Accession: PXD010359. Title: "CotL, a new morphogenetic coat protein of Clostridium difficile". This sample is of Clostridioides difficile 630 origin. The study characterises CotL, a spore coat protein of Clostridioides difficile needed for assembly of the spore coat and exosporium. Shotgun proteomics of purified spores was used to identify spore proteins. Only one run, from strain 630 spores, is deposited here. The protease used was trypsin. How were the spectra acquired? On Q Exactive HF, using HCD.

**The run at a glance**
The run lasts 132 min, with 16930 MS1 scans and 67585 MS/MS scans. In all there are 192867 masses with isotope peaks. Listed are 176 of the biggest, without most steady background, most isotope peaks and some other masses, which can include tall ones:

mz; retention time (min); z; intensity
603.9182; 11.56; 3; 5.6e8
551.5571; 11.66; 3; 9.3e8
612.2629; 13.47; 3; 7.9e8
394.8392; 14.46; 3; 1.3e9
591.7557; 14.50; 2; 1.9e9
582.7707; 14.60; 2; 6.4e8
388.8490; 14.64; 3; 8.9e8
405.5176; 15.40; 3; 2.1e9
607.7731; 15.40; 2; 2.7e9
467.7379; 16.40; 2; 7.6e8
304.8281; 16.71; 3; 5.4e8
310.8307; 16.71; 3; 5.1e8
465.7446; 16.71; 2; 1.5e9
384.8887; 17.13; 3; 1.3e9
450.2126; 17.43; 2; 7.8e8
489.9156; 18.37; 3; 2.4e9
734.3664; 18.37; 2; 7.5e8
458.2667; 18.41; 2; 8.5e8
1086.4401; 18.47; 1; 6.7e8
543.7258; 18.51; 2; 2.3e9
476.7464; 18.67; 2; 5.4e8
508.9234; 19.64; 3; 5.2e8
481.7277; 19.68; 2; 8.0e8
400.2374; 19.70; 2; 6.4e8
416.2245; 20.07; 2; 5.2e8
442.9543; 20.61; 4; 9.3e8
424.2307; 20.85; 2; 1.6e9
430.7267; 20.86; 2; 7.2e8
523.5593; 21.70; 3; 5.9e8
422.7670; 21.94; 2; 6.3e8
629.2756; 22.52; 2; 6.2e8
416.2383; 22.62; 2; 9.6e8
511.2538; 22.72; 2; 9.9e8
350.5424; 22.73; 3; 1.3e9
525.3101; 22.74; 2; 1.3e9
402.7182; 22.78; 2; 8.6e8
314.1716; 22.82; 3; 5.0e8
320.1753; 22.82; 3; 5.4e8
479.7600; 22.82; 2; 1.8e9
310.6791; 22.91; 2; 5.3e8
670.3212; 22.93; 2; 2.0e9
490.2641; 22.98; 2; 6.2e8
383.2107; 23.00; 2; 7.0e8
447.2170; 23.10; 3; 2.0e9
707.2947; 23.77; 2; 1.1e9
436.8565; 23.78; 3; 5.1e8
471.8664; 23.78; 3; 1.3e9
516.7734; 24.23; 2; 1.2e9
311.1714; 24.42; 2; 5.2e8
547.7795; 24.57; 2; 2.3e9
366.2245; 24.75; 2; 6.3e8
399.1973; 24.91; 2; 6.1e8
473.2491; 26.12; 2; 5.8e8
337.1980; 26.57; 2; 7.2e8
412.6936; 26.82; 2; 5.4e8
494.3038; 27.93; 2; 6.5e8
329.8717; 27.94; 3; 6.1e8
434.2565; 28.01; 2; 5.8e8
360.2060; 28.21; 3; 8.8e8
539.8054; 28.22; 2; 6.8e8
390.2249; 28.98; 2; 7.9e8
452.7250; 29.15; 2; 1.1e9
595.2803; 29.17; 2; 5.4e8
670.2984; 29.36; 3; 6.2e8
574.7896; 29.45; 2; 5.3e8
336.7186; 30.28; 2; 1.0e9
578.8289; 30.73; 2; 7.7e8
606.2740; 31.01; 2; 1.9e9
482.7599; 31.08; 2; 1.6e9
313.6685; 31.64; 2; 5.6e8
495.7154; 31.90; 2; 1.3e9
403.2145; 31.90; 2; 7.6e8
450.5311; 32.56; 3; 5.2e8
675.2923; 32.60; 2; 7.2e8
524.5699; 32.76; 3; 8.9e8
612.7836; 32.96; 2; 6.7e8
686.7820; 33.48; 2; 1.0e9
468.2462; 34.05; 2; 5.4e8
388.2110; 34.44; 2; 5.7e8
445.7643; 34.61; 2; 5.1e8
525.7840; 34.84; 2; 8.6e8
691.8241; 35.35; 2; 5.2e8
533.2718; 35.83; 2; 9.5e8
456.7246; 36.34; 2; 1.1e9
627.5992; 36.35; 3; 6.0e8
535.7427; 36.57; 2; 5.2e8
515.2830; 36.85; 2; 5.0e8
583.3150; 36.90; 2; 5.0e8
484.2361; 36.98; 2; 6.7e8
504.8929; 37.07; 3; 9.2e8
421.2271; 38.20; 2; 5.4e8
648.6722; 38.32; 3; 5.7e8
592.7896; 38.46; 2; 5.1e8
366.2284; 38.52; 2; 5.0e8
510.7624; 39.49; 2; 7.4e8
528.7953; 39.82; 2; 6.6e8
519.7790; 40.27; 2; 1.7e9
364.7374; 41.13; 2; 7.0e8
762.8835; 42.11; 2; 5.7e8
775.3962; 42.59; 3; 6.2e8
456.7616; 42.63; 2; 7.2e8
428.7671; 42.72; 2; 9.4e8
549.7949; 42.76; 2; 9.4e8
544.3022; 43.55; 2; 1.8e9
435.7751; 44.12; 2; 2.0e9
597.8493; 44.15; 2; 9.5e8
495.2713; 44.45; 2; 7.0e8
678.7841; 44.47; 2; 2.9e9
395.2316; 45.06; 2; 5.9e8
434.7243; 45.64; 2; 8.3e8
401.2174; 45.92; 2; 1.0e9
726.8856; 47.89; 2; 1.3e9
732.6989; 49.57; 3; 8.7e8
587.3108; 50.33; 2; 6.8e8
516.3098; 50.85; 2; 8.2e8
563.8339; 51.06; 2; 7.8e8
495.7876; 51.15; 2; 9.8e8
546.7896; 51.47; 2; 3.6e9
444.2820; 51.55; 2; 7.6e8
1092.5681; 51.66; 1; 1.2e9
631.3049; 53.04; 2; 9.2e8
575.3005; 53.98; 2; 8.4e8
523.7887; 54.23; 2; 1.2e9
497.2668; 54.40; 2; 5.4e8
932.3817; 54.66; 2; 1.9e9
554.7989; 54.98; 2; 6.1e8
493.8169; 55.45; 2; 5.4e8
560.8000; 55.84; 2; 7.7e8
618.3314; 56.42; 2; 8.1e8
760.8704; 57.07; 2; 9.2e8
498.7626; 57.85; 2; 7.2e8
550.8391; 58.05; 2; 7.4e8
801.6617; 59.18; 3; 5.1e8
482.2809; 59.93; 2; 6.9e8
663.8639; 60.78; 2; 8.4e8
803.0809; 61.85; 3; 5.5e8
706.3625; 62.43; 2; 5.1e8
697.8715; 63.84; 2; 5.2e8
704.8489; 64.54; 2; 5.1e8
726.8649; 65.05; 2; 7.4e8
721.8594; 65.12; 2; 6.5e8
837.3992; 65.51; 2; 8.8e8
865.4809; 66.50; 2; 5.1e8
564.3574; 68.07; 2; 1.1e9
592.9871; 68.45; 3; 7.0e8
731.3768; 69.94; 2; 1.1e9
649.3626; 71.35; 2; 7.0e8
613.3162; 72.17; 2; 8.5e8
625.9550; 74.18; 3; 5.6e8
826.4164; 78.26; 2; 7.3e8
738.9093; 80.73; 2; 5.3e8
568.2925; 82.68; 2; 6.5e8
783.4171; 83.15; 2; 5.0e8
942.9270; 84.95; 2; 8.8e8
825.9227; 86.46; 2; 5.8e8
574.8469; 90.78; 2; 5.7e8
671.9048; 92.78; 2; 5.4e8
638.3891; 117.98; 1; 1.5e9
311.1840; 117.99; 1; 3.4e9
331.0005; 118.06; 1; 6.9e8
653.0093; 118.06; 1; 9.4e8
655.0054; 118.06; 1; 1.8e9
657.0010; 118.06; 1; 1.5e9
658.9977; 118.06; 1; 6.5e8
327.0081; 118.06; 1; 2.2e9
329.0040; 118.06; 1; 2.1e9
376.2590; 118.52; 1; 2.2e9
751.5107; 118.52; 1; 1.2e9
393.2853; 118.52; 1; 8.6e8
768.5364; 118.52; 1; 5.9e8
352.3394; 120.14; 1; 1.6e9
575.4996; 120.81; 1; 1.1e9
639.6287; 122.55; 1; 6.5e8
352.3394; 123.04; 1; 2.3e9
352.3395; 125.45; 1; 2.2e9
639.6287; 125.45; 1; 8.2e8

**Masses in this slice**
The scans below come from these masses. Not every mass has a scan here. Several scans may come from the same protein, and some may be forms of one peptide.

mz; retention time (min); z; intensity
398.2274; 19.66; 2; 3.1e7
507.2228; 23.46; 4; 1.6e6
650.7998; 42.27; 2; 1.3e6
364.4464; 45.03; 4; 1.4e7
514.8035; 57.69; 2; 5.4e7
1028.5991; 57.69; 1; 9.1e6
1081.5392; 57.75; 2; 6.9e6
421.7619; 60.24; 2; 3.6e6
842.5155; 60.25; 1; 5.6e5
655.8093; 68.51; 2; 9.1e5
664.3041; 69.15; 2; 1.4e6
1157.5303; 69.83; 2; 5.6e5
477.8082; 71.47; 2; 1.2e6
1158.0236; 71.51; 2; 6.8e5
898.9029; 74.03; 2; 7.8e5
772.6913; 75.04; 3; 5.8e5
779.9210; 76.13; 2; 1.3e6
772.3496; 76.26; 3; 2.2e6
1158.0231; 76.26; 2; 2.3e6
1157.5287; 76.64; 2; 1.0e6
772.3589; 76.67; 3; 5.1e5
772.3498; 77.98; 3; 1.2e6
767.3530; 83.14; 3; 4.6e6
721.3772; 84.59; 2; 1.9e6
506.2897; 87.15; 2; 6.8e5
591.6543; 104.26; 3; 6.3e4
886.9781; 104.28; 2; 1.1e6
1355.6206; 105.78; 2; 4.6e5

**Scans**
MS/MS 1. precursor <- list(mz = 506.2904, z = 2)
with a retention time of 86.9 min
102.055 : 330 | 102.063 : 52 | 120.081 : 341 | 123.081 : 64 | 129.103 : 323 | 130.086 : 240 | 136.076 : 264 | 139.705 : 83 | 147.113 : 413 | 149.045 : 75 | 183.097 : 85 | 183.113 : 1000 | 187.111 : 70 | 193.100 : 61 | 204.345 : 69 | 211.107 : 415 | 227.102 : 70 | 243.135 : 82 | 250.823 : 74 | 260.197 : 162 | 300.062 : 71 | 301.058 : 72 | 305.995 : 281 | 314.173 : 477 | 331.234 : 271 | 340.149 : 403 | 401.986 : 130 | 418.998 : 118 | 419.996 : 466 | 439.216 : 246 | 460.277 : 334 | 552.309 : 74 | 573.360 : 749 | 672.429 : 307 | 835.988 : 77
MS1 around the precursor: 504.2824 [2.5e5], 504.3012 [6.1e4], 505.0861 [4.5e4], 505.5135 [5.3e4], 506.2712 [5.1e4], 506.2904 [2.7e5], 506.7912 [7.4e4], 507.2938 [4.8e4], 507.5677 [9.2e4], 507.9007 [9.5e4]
Proposed peptide: (-17.03)-QVEVLEAIK (secure)
Protein: Bifunctional carbon monoxide dehydrogenase/acetyl-CoA synthase, methyltransferase subunit (CD630_07270, Q189S6)
Peak identities: y1 147.11 | y2 260.20 | y3 331.23 | y4 460.28 | y5 573.36 | y6 672.43 | b2 211.11 | b3 340.15 | b4 439.22 | y1-H2O 129.10 | y1-NH3 130.09 | b2-H2O 193.10 | a2 183.11 | int. LE 243.14 | int. LEA 314.17 | Imm-E 102.06

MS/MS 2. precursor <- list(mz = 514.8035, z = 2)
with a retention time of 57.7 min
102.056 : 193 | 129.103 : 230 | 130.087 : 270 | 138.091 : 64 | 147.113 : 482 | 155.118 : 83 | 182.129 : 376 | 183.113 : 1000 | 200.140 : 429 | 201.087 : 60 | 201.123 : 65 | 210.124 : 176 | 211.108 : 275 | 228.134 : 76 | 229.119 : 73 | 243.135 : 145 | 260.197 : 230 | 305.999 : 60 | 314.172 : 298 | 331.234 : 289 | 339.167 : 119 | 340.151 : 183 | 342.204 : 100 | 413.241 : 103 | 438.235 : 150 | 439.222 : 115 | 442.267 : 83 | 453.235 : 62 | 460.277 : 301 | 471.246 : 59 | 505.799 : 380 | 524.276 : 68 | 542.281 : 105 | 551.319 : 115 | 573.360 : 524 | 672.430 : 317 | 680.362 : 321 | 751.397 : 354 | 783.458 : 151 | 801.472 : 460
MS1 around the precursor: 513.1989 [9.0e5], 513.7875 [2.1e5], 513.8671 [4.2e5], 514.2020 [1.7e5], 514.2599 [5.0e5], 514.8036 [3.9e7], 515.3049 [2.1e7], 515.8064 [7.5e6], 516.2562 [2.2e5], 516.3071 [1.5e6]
Against scan 1, this peptide measures about 17.03 Da heavier. Recurring here: that scan's y1, y2, y3, y4, y5 and y6. Moved by the same mass: that scan's b2 to 228.13.
Proposed peptide: QVEVLEAIK (secure)
Protein: Bifunctional carbon monoxide dehydrogenase/acetyl-CoA synthase, methyltransferase subunit (CD630_07270, Q189S6)
Peak identities: y1 147.11 | y2 260.20 | y3 331.23 | y4 460.28 | y5 573.36 | y6 672.43 | y7 801.47 | b2 228.13 | y1-H2O 129.10 | y1-NH3 130.09 | y4-H2O 442.27 | y7-H2O 783.46 | b2-H2O 210.12 | b2-NH3 211.11 | b3-H2O 339.17 | b3-NH3 340.15 | b4-H2O 438.24 | b4-NH3 439.22 | b5-H2O 551.32 | b6-H2O 680.36 | b7-H2O 751.40 | a2 200.14 | parent-H2O²⁺ 505.80 | int. EA 201.09 | int. VE-CO 201.12 | int. VE 229.12 | int. LE 243.14 | int. LEA 314.17 | int. EVL 342.20 | int. VLEA 413.24 | int. EVLE 471.25 | Imm-E 102.06

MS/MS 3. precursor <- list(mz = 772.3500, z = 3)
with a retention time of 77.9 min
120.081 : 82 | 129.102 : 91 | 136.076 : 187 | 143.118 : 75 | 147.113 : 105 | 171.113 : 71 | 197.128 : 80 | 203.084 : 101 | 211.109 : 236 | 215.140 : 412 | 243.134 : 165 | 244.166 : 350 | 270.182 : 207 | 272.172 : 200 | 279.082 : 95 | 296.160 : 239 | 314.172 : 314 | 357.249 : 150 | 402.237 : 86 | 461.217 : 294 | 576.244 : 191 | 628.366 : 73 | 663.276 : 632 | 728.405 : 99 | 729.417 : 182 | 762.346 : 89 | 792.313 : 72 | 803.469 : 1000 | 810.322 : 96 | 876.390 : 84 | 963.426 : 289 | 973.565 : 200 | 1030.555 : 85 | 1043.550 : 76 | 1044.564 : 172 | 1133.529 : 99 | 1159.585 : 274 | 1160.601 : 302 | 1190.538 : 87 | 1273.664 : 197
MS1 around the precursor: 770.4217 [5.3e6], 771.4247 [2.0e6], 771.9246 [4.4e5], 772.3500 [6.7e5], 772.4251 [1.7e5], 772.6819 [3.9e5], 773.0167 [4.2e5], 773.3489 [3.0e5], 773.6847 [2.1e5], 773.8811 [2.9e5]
Proposed peptide: MM(+15.99)TEMGLLTTGGLSNVSN(+0.98)GC(+57.02)PK (uncertain) / M(+15.99)MTEMGLLTTGGLSNVSN(+0.98)GC(+57.02)PK (outside chance) / MMTEM(+15.99)GLLTTGGLSNVSN(+0.98)GC(+57.02)PK (outside chance)
The doubt is over which residue is modified.
Protein: Bifunctional carbon monoxide dehydrogenase/acetyl-CoA synthase, methyltransferase subunit (CD630_07270, Q189S6)
Peak identities for the first candidate: y1 147.11 | y2 244.17 | y4 461.22 | y5 576.24 | y6 663.28 | y7 762.35 | y8 876.39 | y9 963.43 | y11 1133.53 | y12 1190.54 | b2 279.08 | b7 810.32 | y1-H2O 129.10 | b7-H2O 792.31

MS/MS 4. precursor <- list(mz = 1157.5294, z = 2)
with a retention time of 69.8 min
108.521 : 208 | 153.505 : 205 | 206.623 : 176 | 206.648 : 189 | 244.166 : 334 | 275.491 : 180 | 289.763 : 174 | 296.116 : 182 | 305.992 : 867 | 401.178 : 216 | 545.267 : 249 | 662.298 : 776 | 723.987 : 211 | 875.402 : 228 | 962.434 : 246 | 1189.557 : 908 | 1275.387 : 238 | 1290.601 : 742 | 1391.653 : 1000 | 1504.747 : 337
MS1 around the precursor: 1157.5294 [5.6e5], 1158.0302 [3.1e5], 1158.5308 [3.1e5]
Proposed peptide: MMTEM(+15.99)GLLTTGGLSNVSNGC(+57.02)PK (uncertain) / MM(+15.99)TEMGLLTTGGLSNVSNGC(+57.02)PK (outside chance) / M(+15.99)MTEMGLLTTGGLSNVSNGC(+57.02)PK (outside chance)
The doubt is over which residue is modified.
Protein: Bifunctional carbon monoxide dehydrogenase/acetyl-CoA synthase, methyltransferase subunit (CD630_07270, Q189S6)
Peak identities for the first candidate: y2 244.17 | y6 662.30 | y8 875.40 | y9 962.43 | y12 1189.56 | y13 1290.60 | y14 1391.65 | y15 1504.75

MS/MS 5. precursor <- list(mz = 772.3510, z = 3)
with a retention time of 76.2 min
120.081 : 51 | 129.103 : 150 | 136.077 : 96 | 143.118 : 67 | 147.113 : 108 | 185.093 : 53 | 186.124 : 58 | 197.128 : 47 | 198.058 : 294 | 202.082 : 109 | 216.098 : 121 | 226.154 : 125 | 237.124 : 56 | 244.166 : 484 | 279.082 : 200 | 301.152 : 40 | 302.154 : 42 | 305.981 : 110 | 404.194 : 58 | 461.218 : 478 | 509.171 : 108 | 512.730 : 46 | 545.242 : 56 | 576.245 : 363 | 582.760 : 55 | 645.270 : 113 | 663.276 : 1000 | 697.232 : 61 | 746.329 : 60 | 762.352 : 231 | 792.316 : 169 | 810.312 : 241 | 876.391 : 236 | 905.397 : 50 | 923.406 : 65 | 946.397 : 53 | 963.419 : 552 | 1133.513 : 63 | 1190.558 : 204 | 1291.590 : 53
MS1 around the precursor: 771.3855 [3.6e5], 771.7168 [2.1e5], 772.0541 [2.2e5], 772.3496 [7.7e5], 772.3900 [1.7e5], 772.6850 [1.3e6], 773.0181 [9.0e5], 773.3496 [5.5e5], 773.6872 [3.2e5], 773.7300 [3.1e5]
Proposed peptide: M(+15.99)MTEMGLLTTGGLSNVSN(+0.98)GC(+57.02)PK (favoured) / MM(+15.99)TEMGLLTTGGLSNVSN(+0.98)GC(+57.02)PK (outside chance)
The doubt is over which residue is modified.
Protein: Bifunctional carbon monoxide dehydrogenase/acetyl-CoA synthase, methyltransferase subunit (CD630_07270, Q189S6)
Peak identities for the first candidate: y1 147.11 | y2 244.17 | y3 404.19 | y4 461.22 | y5 576.25 | y6 663.28 | y7 762.35 | y8 876.39 | y9 963.42 | y11 1133.51 | y12 1190.56 | y13 1291.59 | b2 279.08 | b4 509.17 | b6 697.23 | b7 810.31 | b8 923.41 | y1-H2O 129.10 | y2-H2O 226.15 | y6-H2O 645.27 | y9-NH3 946.40 | b7-H2O 792.32 | b8-H2O 905.40 | int. SN 202.08 | int. TGG 216.10 | int. SNV 301.15 | int. MGL 302.15

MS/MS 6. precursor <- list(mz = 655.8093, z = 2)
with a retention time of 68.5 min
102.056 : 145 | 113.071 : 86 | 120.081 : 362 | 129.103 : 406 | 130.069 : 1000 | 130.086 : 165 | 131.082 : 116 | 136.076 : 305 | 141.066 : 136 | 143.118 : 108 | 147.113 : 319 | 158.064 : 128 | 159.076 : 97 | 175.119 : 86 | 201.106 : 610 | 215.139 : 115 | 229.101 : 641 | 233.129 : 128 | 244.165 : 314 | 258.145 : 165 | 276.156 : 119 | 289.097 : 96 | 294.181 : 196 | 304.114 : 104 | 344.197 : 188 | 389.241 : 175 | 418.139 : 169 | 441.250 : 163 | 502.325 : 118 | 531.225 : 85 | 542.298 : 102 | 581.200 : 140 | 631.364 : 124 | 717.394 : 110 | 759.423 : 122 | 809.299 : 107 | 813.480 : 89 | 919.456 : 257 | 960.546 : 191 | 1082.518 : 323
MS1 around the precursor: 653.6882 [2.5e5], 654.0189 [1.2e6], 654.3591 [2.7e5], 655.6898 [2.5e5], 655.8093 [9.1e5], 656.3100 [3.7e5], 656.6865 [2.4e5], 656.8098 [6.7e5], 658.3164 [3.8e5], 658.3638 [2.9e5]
Proposed peptide: (+26.02)-MAYC(+57.02)QEILEK (probable)
Protein: Bifunctional carbon monoxide dehydrogenase/acetyl-CoA synthase, methyltransferase subunit (CD630_07270, Q189S6)
Peak identities: y1 147.11 | y2 276.16 | y3 389.24 | y4 502.33 | y5 631.36 | y6 759.42 | y7 919.46 | y8 1082.52 | b1 158.06 | b2 229.10 | b6 809.30 | y1-H2O 129.10 | y1-NH3 130.09 | y2-H2O 258.15 | a1 130.07 | a2 201.11 | int. C(+57.02)Q 289.10 | int. C(+57.02)QE 418.14 | int. C(+57.02)QEI 531.23 | int. YC(+57.02)QE 581.20 | Imm-E 102.06 | Imm-Y 136.08

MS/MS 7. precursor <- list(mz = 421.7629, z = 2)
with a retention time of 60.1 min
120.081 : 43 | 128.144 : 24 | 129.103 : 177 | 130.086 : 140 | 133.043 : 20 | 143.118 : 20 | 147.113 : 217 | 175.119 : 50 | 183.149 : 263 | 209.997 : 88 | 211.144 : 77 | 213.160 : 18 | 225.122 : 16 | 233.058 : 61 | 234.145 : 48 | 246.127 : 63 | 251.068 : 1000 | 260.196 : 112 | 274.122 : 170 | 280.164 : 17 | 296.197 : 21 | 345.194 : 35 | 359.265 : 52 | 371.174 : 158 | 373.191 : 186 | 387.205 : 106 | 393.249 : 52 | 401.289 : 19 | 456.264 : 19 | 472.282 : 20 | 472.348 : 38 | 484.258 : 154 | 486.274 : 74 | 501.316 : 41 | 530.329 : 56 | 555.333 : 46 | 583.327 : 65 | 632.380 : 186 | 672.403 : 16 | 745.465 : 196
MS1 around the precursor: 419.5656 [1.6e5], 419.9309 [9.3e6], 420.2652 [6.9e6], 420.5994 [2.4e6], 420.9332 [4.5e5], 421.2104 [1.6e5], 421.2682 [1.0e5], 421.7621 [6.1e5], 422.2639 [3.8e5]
Proposed peptide: PLC(+57.02)LVIK (secure)
Protein: Bifunctional carbon monoxide dehydrogenase/acetyl-CoA synthase, methyltransferase subunit (CD630_07270, Q189S6)
Peak identities: y1 147.11 | y2 260.20 | y3 359.27 | y4 472.35 | y5 632.38 | y6 745.47 | b2 211.14 | b3 371.17 | b4 484.26 | b5 583.33 | y1-H2O 129.10 | y1-NH3 130.09 | a2 183.15 | a4 456.26 | a5 555.33 | int. C(+57.02)LV 373.19 | int. LC(+57.02)L 387.21 | int. LC(+57.02)LV 486.27 | Imm-C(cam) 133.04

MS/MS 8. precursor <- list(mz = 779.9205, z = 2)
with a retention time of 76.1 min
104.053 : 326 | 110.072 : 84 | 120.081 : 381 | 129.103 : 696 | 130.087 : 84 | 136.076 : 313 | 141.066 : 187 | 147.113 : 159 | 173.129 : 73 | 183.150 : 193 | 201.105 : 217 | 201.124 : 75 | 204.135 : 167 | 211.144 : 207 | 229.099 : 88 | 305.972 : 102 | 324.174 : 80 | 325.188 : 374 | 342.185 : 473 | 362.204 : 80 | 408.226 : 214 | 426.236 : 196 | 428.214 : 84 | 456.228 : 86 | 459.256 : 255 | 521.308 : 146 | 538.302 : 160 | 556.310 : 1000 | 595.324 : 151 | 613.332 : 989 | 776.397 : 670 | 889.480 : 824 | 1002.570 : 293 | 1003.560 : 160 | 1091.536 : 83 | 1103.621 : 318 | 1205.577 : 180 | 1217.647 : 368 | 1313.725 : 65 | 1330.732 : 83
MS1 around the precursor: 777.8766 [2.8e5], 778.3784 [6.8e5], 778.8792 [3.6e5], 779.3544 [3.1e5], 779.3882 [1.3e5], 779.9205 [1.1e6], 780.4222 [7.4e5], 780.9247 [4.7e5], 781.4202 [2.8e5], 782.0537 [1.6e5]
Proposed peptide: MPLNTILYGPPGTGK (secure)
Protein: Restriction enzyme (CD630_20940, Q188G1)
Peak identities: y1 147.11 | y2 204.14 | y4 362.20 | y5 459.26 | y6 556.31 | y7 613.33 | y8 776.40 | y9 889.48 | y10 1002.57 | y11 1103.62 | y12 1217.65 | y13 1330.73 | b2 229.10 | b3 342.19 | b4 456.23 | y1-H2O 129.10 | y1-NH3 130.09 | y6-H2O 538.30 | y7-H2O 595.32 | y13-NH3 1313.73 | b3-H2O 324.17 | a2 201.11 | int. PL-CO 183.15 | int. PL 211.14 | int. PLN 325.19 | int. PLNT 426.24 | Imm-M 104.05 | Imm-Y 136.08

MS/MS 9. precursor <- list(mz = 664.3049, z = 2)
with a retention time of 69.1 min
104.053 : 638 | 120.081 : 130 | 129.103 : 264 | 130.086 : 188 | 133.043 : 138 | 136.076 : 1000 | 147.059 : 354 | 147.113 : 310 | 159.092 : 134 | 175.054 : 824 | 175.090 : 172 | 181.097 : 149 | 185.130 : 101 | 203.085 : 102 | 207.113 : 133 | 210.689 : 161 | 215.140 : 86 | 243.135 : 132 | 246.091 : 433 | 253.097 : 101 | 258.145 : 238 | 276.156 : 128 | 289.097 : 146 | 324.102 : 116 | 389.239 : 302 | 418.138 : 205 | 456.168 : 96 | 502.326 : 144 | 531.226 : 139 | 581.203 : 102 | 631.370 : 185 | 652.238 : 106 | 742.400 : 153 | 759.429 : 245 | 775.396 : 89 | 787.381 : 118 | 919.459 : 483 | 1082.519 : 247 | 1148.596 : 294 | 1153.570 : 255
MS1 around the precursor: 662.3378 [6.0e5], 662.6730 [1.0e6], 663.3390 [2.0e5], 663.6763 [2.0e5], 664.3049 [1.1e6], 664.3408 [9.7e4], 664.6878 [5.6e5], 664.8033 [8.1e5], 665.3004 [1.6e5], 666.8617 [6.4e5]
Relative to scan 6, this peptide measures about 16.99 Da heavier. Recurring here: that scan's y1, y2, y3, y4, y5, y6, y7 and y8. Moved by the same mass: scan 6's b1 to 175.05, b2 to 246.09.
Proposed peptide: (+43.01)-MAYC(+57.02)QEILEK (probable)
Protein: Bifunctional carbon monoxide dehydrogenase/acetyl-CoA synthase, methyltransferase subunit (CD630_07270, Q189S6)
Peak identities: y1 147.11 | y2 276.16 | y3 389.24 | y4 502.33 | y5 631.37 | y6 759.43 | y7 919.46 | y8 1082.52 | y9 1153.57 | b1 175.05 | b2 246.09 | y1-H2O 129.10 | y1-NH3 130.09 | y2-H2O 258.15 | y6-NH3 742.40 | a1 147.06 | int. EI-CO 215.14 | int. EI 243.14 | int. C(+57.02)Q 289.10 | int. YC(+57.02) 324.10 | int. C(+57.02)QE 418.14 | int. C(+57.02)QEI 531.23 | int. YC(+57.02)QE 581.20 | Imm-M 104.05 | Imm-C(cam) 133.04 | Imm-Y 136.08

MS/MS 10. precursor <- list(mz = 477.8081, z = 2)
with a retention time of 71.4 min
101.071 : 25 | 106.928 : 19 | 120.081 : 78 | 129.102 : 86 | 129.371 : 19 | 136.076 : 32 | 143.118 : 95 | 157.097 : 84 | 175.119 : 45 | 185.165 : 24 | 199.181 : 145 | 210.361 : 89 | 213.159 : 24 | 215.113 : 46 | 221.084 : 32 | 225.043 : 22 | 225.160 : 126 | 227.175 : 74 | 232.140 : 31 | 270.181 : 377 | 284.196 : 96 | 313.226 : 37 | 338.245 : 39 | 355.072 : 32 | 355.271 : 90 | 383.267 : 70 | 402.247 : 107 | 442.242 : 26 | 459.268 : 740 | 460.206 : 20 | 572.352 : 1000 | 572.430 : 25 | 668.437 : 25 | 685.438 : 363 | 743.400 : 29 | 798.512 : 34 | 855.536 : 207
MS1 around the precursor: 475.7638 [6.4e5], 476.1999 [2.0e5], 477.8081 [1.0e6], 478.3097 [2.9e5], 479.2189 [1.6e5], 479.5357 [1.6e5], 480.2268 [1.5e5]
Proposed peptide: VGLILGGIGR (secure)
Protein: Restriction enzyme (CD630_20940, Q188G1)
Peak identities: y1 175.12 | y2 232.14 | y4 402.25 | y5 459.27 | y6 572.35 | y7 685.44 | y8 798.51 | y9 855.54 | b2 157.10 | b3 270.18 | b4 383.27 | y2-NH3 215.11 | y5-NH3 442.24 | a2 129.10 | a4 355.27 | int. LI-CO 199.18 | int. LI 227.18 | int. GLI 284.20

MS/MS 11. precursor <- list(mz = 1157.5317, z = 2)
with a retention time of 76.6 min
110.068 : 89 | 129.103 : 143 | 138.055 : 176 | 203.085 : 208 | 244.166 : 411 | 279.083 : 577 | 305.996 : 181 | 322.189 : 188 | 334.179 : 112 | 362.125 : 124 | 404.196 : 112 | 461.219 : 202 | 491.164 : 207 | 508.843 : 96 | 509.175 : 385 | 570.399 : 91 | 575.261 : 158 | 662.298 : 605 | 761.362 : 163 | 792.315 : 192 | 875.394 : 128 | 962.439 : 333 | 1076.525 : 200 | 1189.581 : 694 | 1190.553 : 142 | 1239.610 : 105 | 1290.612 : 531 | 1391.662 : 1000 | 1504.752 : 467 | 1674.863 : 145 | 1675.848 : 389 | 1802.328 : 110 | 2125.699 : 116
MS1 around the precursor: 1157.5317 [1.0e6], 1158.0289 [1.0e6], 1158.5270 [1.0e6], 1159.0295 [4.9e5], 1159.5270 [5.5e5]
Proposed peptide: MM(+15.99)TEMGLLTTGGLSNVSNGC(+57.02)PK (uncertain) / M(+15.99)MTEMGLLTTGGLSNVSNGC(+57.02)PK (uncertain)
The doubt is over which residue is modified.
Protein: Bifunctional carbon monoxide dehydrogenase/acetyl-CoA synthase, methyltransferase subunit (CD630_07270, Q189S6)
Peak identities for the first candidate: y2 244.17 | y3 404.20 | y4 461.22 | y5 575.26 | y6 662.30 | y7 761.36 | y8 875.39 | y9 962.44 | y12 1189.58 | y13 1290.61 | y14 1391.66 | y15 1504.75 | y17 1674.86 | b2 279.08 | b4 509.18 | y1-H2O 129.10 | b3-H2O 362.13 | b4-H2O 491.16 | b7-H2O 792.32

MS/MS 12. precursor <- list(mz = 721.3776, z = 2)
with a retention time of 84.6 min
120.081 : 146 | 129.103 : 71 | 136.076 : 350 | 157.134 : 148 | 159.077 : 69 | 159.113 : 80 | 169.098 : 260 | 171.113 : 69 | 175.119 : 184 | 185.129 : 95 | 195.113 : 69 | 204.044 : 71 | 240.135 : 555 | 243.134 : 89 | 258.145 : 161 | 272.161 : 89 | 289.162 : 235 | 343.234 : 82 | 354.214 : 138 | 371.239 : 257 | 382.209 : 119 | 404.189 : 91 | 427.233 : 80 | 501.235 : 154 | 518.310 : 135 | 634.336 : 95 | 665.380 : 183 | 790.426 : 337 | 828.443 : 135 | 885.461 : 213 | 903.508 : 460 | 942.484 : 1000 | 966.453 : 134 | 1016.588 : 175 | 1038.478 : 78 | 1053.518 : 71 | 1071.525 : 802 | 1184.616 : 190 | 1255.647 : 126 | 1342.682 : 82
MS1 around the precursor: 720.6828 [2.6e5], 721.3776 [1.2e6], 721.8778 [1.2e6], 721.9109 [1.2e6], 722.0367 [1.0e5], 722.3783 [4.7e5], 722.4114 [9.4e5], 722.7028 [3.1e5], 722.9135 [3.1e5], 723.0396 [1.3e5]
Proposed peptide: VSALEGGYFFPVR (secure)
Protein: Restriction enzyme (CD630_20940, Q188G1)
Peak identities: y1 175.12 | y3 371.24 | y4 518.31 | y5 665.38 | y6 828.44 | y7 885.46 | y8 942.48 | y10 1184.62 | y11 1255.65 | y12 1342.68 | b3 258.15 | b10 1071.53 | y3-NH3 354.21 | b2-H2O 169.10 | b3-H2O 240.14 | b10-H2O 1053.52 | a2 159.11 | int. AL-CO 157.13 | int. SA 159.08 | int. AL 185.13 | int. LE 243.13 | int. SAL 272.16 | Imm-F 120.08 | Imm-Y 136.08
Apparently also in the isolation window: LGANAILGVSMAVAR/2 at m/z 721.91, with b2 171.11 | b5 427.23 | y6 634.34 | y8 790.43 | y9 903.51 | y10 1016.59

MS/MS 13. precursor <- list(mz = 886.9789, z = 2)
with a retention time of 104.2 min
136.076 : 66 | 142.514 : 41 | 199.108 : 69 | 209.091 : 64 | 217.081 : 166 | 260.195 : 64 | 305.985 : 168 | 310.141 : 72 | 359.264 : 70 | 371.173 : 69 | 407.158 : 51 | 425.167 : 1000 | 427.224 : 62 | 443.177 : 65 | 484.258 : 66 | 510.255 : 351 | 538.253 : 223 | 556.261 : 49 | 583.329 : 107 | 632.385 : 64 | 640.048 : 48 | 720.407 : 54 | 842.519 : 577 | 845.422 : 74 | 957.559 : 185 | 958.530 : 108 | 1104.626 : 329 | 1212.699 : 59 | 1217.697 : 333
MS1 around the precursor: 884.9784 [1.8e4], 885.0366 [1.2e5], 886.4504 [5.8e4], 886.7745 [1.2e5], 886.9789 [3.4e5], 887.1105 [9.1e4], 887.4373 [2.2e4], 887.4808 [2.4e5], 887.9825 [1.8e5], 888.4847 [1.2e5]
Against scan 7, the neutral mass is about 930.43 Da heavier. Recurring here: that scan's y2, y3 and y5.
Proposed peptide: EPTDILFDPLC(+57.02)LVIK (secure)
Protein: Bifunctional carbon monoxide dehydrogenase/acetyl-CoA synthase, methyltransferase subunit (CD630_07270, Q189S6)
Peak identities: y2 260.20 | y3 359.26 | y5 632.39 | y7 842.52 | y8 957.56 | y9 1104.63 | y10 1217.70 | b4 443.18 | b5 556.26 | b2-H2O 209.09 | b3-H2O 310.14 | b4-H2O 425.17 | b5-H2O 538.25 | a2 199.11 | int. TD 217.08 | int. PLC(+57.02) 371.17 | int. PLC(+57.02)L 484.26 | int. PLC(+57.02)LV 583.33

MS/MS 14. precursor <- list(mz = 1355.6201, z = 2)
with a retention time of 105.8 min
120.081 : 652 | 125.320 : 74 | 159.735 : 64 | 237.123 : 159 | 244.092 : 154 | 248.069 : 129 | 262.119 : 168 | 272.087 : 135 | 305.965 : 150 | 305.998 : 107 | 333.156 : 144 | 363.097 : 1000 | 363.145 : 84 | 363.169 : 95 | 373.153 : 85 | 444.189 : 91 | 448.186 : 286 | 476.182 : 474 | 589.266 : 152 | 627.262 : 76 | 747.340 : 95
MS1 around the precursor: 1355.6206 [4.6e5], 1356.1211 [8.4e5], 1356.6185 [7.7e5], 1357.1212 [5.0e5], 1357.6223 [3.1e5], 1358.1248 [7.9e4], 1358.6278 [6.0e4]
Proposed peptide: SC(+57.02)DIINGASLYADSFLELNEGGFAF (uncertain)
Protein: Bifunctional carbon monoxide dehydrogenase/acetyl-CoA synthase, methyltransferase subunit (CD630_07270, Q189S6), if the peptide is right
Peak identities: y2 237.12 | b2 248.07 | b3 363.10 | b4 476.18 | b5 589.27 | a4 448.19 | int. NE 244.09 | int. GGF 262.12 | int. GGFA 333.16 | Imm-F 120.08

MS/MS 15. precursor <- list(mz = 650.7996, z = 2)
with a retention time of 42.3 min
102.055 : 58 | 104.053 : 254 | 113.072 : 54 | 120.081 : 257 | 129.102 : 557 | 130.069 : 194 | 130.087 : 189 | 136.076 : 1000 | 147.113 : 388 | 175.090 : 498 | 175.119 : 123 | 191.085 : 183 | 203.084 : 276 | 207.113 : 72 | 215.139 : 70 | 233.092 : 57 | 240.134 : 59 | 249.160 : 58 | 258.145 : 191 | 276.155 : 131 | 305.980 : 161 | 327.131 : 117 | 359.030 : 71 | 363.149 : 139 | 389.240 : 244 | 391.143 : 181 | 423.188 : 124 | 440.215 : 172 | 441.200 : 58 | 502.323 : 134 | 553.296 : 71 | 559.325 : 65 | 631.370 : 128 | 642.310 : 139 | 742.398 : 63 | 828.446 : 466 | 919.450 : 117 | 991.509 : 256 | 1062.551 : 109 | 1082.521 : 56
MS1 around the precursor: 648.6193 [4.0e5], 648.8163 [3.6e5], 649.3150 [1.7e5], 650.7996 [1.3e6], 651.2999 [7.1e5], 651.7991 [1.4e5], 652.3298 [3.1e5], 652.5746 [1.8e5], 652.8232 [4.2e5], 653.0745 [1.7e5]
Relative to scan 6, this peptide measures about 10.02 Da lighter. Recurring here: that scan's y1, y2, y3, y4, y5, y7 and y8.
Proposed peptide: M(+15.99)AYC(+57.02)QEILEK (secure)
Protein: Bifunctional carbon monoxide dehydrogenase/acetyl-CoA synthase, methyltransferase subunit (CD630_07270, Q189S6)
Peak identities: y1 147.11 | y2 276.16 | y3 389.24 | y4 502.32 | y5 631.37 | y7 919.45 | y8 1082.52 | y1-H2O 129.10 | y1-NH3 130.09 | y2-H2O 258.15 | y6-NH3 742.40 | a2 191.09 | Imm-E 102.06 | Imm-M 104.05 | Imm-Y 136.08

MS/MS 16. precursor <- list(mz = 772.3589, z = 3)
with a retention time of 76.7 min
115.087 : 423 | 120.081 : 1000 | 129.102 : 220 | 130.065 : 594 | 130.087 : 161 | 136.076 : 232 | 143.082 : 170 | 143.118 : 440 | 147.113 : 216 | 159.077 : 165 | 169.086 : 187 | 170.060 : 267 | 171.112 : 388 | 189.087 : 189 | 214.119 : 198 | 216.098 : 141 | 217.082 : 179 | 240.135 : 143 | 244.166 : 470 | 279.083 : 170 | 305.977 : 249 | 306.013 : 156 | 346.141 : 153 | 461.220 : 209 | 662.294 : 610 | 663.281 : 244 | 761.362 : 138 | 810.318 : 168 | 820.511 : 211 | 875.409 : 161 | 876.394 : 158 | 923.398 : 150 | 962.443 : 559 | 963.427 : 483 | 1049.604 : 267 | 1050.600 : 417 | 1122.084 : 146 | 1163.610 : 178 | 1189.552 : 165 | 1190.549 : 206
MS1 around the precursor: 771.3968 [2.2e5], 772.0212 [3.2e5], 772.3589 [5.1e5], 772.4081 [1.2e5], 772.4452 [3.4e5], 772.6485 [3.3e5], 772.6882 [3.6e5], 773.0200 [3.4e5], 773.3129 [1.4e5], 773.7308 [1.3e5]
Proposed peptide: MM(+15.99)TEMGLLTTGGLSNVSNGC(+57.02)PK with an M+1 precursor (favoured) / M(+15.99)MTEMGLLTTGGLSNVSNGC(+57.02)PK with an M+1 precursor (outside chance) / MMTEM(+15.99)GLLTTGGLSNVSNGC(+57.02)PK with an M+1 precursor (outside chance)
The doubt is over which residue is modified.
Protein: Bifunctional carbon monoxide dehydrogenase/acetyl-CoA synthase, methyltransferase subunit (CD630_07270, Q189S6)
Peak identities for the first candidate: y1 147.11 | y2 244.17 | y4 461.22 | y6 662.29 | y7 761.36 | y8 875.41 | y9 962.44 | y12 1189.55 | b2 279.08 | b7 810.32 | b8 923.40 | y1-H2O 129.10 | y1-NH3 130.09 | int. TGG 216.10 | y12 isotope 1190.55

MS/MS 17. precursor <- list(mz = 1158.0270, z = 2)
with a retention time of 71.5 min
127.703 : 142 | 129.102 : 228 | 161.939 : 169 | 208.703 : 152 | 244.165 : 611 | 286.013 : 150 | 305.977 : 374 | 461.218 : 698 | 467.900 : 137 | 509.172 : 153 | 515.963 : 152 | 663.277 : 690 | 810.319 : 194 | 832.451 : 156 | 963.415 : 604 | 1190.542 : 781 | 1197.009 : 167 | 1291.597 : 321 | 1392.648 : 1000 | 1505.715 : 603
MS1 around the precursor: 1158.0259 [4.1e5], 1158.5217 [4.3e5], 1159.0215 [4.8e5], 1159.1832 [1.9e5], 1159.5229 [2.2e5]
Proposed peptide: MM(+15.99)TEMGLLTTGGLSNVSN(+0.98)GC(+57.02)PK (uncertain) / M(+15.99)MTEMGLLTTGGLSNVSN(+0.98)GC(+57.02)PK (uncertain)
The doubt is over which residue is modified.
Protein: Bifunctional carbon monoxide dehydrogenase/acetyl-CoA synthase, methyltransferase subunit (CD630_07270, Q189S6)
Peak identities for the first candidate: y2 244.17 | y4 461.22 | y6 663.28 | y9 963.42 | y12 1190.54 | y13 1291.60 | y14 1392.65 | y15 1505.72 | b4 509.17 | b7 810.32 | y1-H2O 129.10

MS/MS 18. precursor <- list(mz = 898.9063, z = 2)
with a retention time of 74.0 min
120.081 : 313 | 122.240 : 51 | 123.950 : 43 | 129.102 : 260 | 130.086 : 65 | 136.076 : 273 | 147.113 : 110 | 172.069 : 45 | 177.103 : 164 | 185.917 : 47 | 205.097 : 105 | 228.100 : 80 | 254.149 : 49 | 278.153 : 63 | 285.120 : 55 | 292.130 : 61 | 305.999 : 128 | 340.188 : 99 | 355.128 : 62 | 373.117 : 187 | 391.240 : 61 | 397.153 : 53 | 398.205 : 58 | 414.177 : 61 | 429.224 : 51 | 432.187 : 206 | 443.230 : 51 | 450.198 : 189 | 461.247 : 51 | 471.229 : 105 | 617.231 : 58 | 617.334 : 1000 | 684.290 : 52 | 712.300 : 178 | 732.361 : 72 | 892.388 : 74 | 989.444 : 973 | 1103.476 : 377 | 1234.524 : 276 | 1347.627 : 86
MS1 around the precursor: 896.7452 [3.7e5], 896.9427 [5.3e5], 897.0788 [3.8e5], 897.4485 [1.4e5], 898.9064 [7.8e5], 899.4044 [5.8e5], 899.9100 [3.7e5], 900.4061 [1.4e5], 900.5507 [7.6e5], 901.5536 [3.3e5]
Proposed peptide: GFSSAIMNPC(+57.02)DPELMK (secure)
Protein: Bifunctional carbon monoxide dehydrogenase/acetyl-CoA synthase, methyltransferase subunit (CD630_07270, Q189S6)
Peak identities: y1 147.11 | y2 278.15 | y3 391.24 | y5 617.33 | y6 732.36 | y7 892.39 | y8 989.44 | y9 1103.48 | y10 1234.52 | b2 205.10 | b3 292.13 | b5 450.20 | y1-H2O 129.10 | y1-NH3 130.09 | b5-H2O 432.19 | a2 177.10 | int. PEL 340.19 | int. PC(+57.02)D 373.12 | int. PELM 471.23 | int. PC(+57.02)DPEL 712.30 | Imm-F 120.08

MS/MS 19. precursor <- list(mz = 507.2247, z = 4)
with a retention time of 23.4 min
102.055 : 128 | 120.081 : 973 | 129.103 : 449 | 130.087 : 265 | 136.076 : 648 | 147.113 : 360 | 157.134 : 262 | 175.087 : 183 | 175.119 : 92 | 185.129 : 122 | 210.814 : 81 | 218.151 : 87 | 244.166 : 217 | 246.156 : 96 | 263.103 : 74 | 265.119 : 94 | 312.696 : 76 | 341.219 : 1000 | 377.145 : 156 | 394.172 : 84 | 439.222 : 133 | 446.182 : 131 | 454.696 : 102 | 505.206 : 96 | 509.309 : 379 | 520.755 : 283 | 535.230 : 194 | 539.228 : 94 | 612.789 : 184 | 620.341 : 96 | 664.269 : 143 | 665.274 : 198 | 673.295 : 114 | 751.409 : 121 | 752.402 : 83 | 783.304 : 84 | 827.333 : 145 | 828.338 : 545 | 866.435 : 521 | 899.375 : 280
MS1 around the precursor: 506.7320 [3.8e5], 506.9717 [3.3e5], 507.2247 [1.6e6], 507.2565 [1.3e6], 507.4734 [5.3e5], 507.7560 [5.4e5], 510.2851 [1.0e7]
Proposed peptide: unidentified

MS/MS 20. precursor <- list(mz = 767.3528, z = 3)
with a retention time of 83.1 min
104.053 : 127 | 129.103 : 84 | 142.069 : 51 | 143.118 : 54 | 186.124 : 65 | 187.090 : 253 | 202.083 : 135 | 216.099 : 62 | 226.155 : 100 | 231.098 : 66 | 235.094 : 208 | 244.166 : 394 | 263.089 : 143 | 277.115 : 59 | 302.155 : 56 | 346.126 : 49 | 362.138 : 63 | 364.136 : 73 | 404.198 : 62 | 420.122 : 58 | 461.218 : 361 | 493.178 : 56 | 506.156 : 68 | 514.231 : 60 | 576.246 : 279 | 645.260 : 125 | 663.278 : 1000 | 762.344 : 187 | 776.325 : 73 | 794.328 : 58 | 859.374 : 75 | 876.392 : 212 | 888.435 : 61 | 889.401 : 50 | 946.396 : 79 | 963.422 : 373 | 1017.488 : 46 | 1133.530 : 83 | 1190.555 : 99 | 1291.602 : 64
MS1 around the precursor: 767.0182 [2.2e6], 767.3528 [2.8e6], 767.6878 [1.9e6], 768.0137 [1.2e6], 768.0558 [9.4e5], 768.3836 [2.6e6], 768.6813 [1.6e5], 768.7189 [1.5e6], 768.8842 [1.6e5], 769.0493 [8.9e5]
Proposed peptide: MMTEMGLLTTGGLSNVSN(+0.98)GC(+57.02)PK with an M+1 precursor (probable)
Protein: Bifunctional carbon monoxide dehydrogenase/acetyl-CoA synthase, methyltransferase subunit (CD630_07270, Q189S6)
Peak identities: y2 244.17 | y3 404.20 | y4 461.22 | y5 576.25 | y6 663.28 | y7 762.34 | y8 876.39 | y9 963.42 | y11 1133.53 | y12 1190.56 | y13 1291.60 | b2 263.09 | b3 364.14 | b4 493.18 | b7 794.33 | y1-H2O 129.10 | y2-H2O 226.16 | y6-H2O 645.26 | y9-NH3 946.40 | b3-H2O 346.13 | b8-H2O 889.40 | a2 235.09 | int. SN 202.08 | int. TGG 216.10 | int. TE 231.10 | int. MGL 302.16 | int. MTE 362.14 | int. SN(+0.98)GC(+57.02) 420.12 | Imm-M 104.05

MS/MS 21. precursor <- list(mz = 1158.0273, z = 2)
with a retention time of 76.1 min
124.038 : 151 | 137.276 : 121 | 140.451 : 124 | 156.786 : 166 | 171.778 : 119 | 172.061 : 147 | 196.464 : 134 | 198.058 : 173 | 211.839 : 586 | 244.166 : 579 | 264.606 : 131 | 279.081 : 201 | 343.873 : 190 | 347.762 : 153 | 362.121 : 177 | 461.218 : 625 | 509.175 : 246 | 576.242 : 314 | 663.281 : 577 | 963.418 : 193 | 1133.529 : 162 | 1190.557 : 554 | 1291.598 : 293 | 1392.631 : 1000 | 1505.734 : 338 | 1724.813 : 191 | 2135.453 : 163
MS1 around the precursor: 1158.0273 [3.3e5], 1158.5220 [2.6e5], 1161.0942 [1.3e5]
Proposed peptide: MM(+15.99)TEMGLLTTGGLSNVSN(+0.98)GC(+57.02)PK (uncertain) / M(+15.99)MTEMGLLTTGGLSNVSN(+0.98)GC(+57.02)PK (outside chance)
The doubt is over which residue is modified.
Protein: Bifunctional carbon monoxide dehydrogenase/acetyl-CoA synthase, methyltransferase subunit (CD630_07270, Q189S6)
Peak identities for the first candidate: y2 244.17 | y4 461.22 | y5 576.24 | y6 663.28 | y9 963.42 | y11 1133.53 | y12 1190.56 | y13 1291.60 | y14 1392.63 | y15 1505.73 | b2 279.08 | b4 509.18 | b3-H2O 362.12

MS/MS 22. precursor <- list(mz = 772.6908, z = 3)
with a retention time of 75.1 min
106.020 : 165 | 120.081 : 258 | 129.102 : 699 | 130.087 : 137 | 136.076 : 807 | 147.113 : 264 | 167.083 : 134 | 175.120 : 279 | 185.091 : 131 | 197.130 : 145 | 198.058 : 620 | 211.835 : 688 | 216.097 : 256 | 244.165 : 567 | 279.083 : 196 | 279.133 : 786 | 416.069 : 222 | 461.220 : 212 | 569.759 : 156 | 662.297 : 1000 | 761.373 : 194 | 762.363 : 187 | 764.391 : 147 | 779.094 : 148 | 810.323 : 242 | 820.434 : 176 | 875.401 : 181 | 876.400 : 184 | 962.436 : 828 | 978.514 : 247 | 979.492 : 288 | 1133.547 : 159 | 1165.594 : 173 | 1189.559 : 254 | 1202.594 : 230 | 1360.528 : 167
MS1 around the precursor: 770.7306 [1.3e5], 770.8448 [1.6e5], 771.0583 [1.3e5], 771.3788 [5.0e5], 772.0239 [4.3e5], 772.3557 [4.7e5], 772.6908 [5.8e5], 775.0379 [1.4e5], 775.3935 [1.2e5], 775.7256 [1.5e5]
Proposed peptide: MM(+15.99)TEMGLLTTGGLSNVSNGC(+57.02)PK with an M+2 precursor (uncertain) / M(+15.99)MTEMGLLTTGGLSNVSNGC(+57.02)PK with an M+2 precursor (outside chance)
The doubt is over which residue is modified.
Protein: Bifunctional carbon monoxide dehydrogenase/acetyl-CoA synthase, methyltransferase subunit (CD630_07270, Q189S6)
Peak identities for the first candidate: y1 147.11 | y2 244.17 | y4 461.22 | y6 662.30 | y7 761.37 | y8 875.40 | y9 962.44 | y12 1189.56 | b2 279.08 | b7 810.32 | y1-H2O 129.10 | y1-NH3 130.09 | int. TGG 216.10 | y8 isotope 876.40

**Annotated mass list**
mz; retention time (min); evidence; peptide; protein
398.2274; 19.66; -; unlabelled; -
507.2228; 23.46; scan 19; unlabelled; -
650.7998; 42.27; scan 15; M(+15.99)AYC(+57.02)QEILEK; Bifunctional carbon monoxide dehydrogenase/acetyl-CoA synthase, methyltransferase subunit (Q189S6)
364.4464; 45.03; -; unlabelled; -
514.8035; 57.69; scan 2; QVEVLEAIK; Bifunctional carbon monoxide dehydrogenase/acetyl-CoA synthase, methyltransferase subunit (Q189S6)
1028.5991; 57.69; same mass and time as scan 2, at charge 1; QVEVLEAIK; Bifunctional carbon monoxide dehydrogenase/acetyl-CoA synthase, methyltransferase subunit (Q189S6)
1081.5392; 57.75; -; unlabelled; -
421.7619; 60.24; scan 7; PLC(+57.02)LVIK; Bifunctional carbon monoxide dehydrogenase/acetyl-CoA synthase, methyltransferase subunit (Q189S6)
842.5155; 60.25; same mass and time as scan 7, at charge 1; PLC(+57.02)LVIK; Bifunctional carbon monoxide dehydrogenase/acetyl-CoA synthase, methyltransferase subunit (Q189S6)
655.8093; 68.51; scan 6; (+26.02)-MAYC(+57.02)QEILEK; Bifunctional carbon monoxide dehydrogenase/acetyl-CoA synthase, methyltransferase subunit (Q189S6)
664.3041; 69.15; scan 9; (+43.01)-MAYC(+57.02)QEILEK; Bifunctional carbon monoxide dehydrogenase/acetyl-CoA synthase, methyltransferase subunit (Q189S6)
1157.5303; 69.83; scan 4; MMTEM(+15.99)GLLTTGGLSNVSNGC(+57.02)PK (site uncertain); Bifunctional carbon monoxide dehydrogenase/acetyl-CoA synthase, methyltransferase subunit (Q189S6)
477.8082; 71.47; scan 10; VGLILGGIGR; Restriction enzyme (Q188G1)
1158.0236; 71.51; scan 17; MM(+15.99)TEMGLLTTGGLSNVSN(+0.98)GC(+57.02)PK (site uncertain); Bifunctional carbon monoxide dehydrogenase/acetyl-CoA synthase, methyltransferase subunit (Q189S6)
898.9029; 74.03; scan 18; GFSSAIMNPC(+57.02)DPELMK; Bifunctional carbon monoxide dehydrogenase/acetyl-CoA synthase, methyltransferase subunit (Q189S6)
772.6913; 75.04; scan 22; MM(+15.99)TEMGLLTTGGLSNVSNGC(+57.02)PK with an M+2 precursor (site uncertain); Bifunctional carbon monoxide dehydrogenase/acetyl-CoA synthase, methyltransferase subunit (Q189S6)
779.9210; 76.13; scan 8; MPLNTILYGPPGTGK; Restriction enzyme (Q188G1)
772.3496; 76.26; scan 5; M(+15.99)MTEMGLLTTGGLSNVSN(+0.98)GC(+57.02)PK (site uncertain); Bifunctional carbon monoxide dehydrogenase/acetyl-CoA synthase, methyltransferase subunit (Q189S6)
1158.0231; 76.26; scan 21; MM(+15.99)TEMGLLTTGGLSNVSN(+0.98)GC(+57.02)PK (site uncertain); Bifunctional carbon monoxide dehydrogenase/acetyl-CoA synthase, methyltransferase subunit (Q189S6)
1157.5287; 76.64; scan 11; MM(+15.99)TEMGLLTTGGLSNVSNGC(+57.02)PK (site uncertain); Bifunctional carbon monoxide dehydrogenase/acetyl-CoA synthase, methyltransferase subunit (Q189S6)
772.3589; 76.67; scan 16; MM(+15.99)TEMGLLTTGGLSNVSNGC(+57.02)PK with an M+1 precursor (site uncertain); Bifunctional carbon monoxide dehydrogenase/acetyl-CoA synthase, methyltransferase subunit (Q189S6)
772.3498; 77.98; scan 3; MM(+15.99)TEMGLLTTGGLSNVSN(+0.98)GC(+57.02)PK (site uncertain); Bifunctional carbon monoxide dehydrogenase/acetyl-CoA synthase, methyltransferase subunit (Q189S6)
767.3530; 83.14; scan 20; MMTEMGLLTTGGLSNVSN(+0.98)GC(+57.02)PK with an M+1 precursor; Bifunctional carbon monoxide dehydrogenase/acetyl-CoA synthase, methyltransferase subunit (Q189S6)
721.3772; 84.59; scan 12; VSALEGGYFFPVR; Restriction enzyme (Q188G1)
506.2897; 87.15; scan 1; (-17.03)-QVEVLEAIK; Bifunctional carbon monoxide dehydrogenase/acetyl-CoA synthase, methyltransferase subunit (Q189S6)
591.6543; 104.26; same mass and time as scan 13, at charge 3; EPTDILFDPLC(+57.02)LVIK; Bifunctional carbon monoxide dehydrogenase/acetyl-CoA synthase, methyltransferase subunit (Q189S6)
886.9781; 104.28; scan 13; EPTDILFDPLC(+57.02)LVIK; Bifunctional carbon monoxide dehydrogenase/acetyl-CoA synthase, methyltransferase subunit (Q189S6)
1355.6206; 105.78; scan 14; SC(+57.02)DIINGASLYADSFLELNEGGFAF (uncertain); Bifunctional carbon monoxide dehydrogenase/acetyl-CoA synthase, methyltransferase subunit (Q189S6), if the peptide is right

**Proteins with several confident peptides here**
- Scans 1, 2, 3, 4, 5, 6, 7, 9, 11, 13, 15, 16, 17, 18, 20, 21 and 22: 6 peptides of Bifunctional carbon monoxide dehydrogenase/acetyl-CoA synthase, methyltransferase subunit (CD630_07270, Q189S6). These scans cover residues 141-150, 157-171, 177-207 and 225-240 of its 268 residues. Scan 14 may belong here too.
- Scans 8, 10 and 12: 3 peptides of Restriction enzyme (CD630_20940, Q188G1). These scans cover residues 249-261, 295-309 and 586-595 of its 644 residues.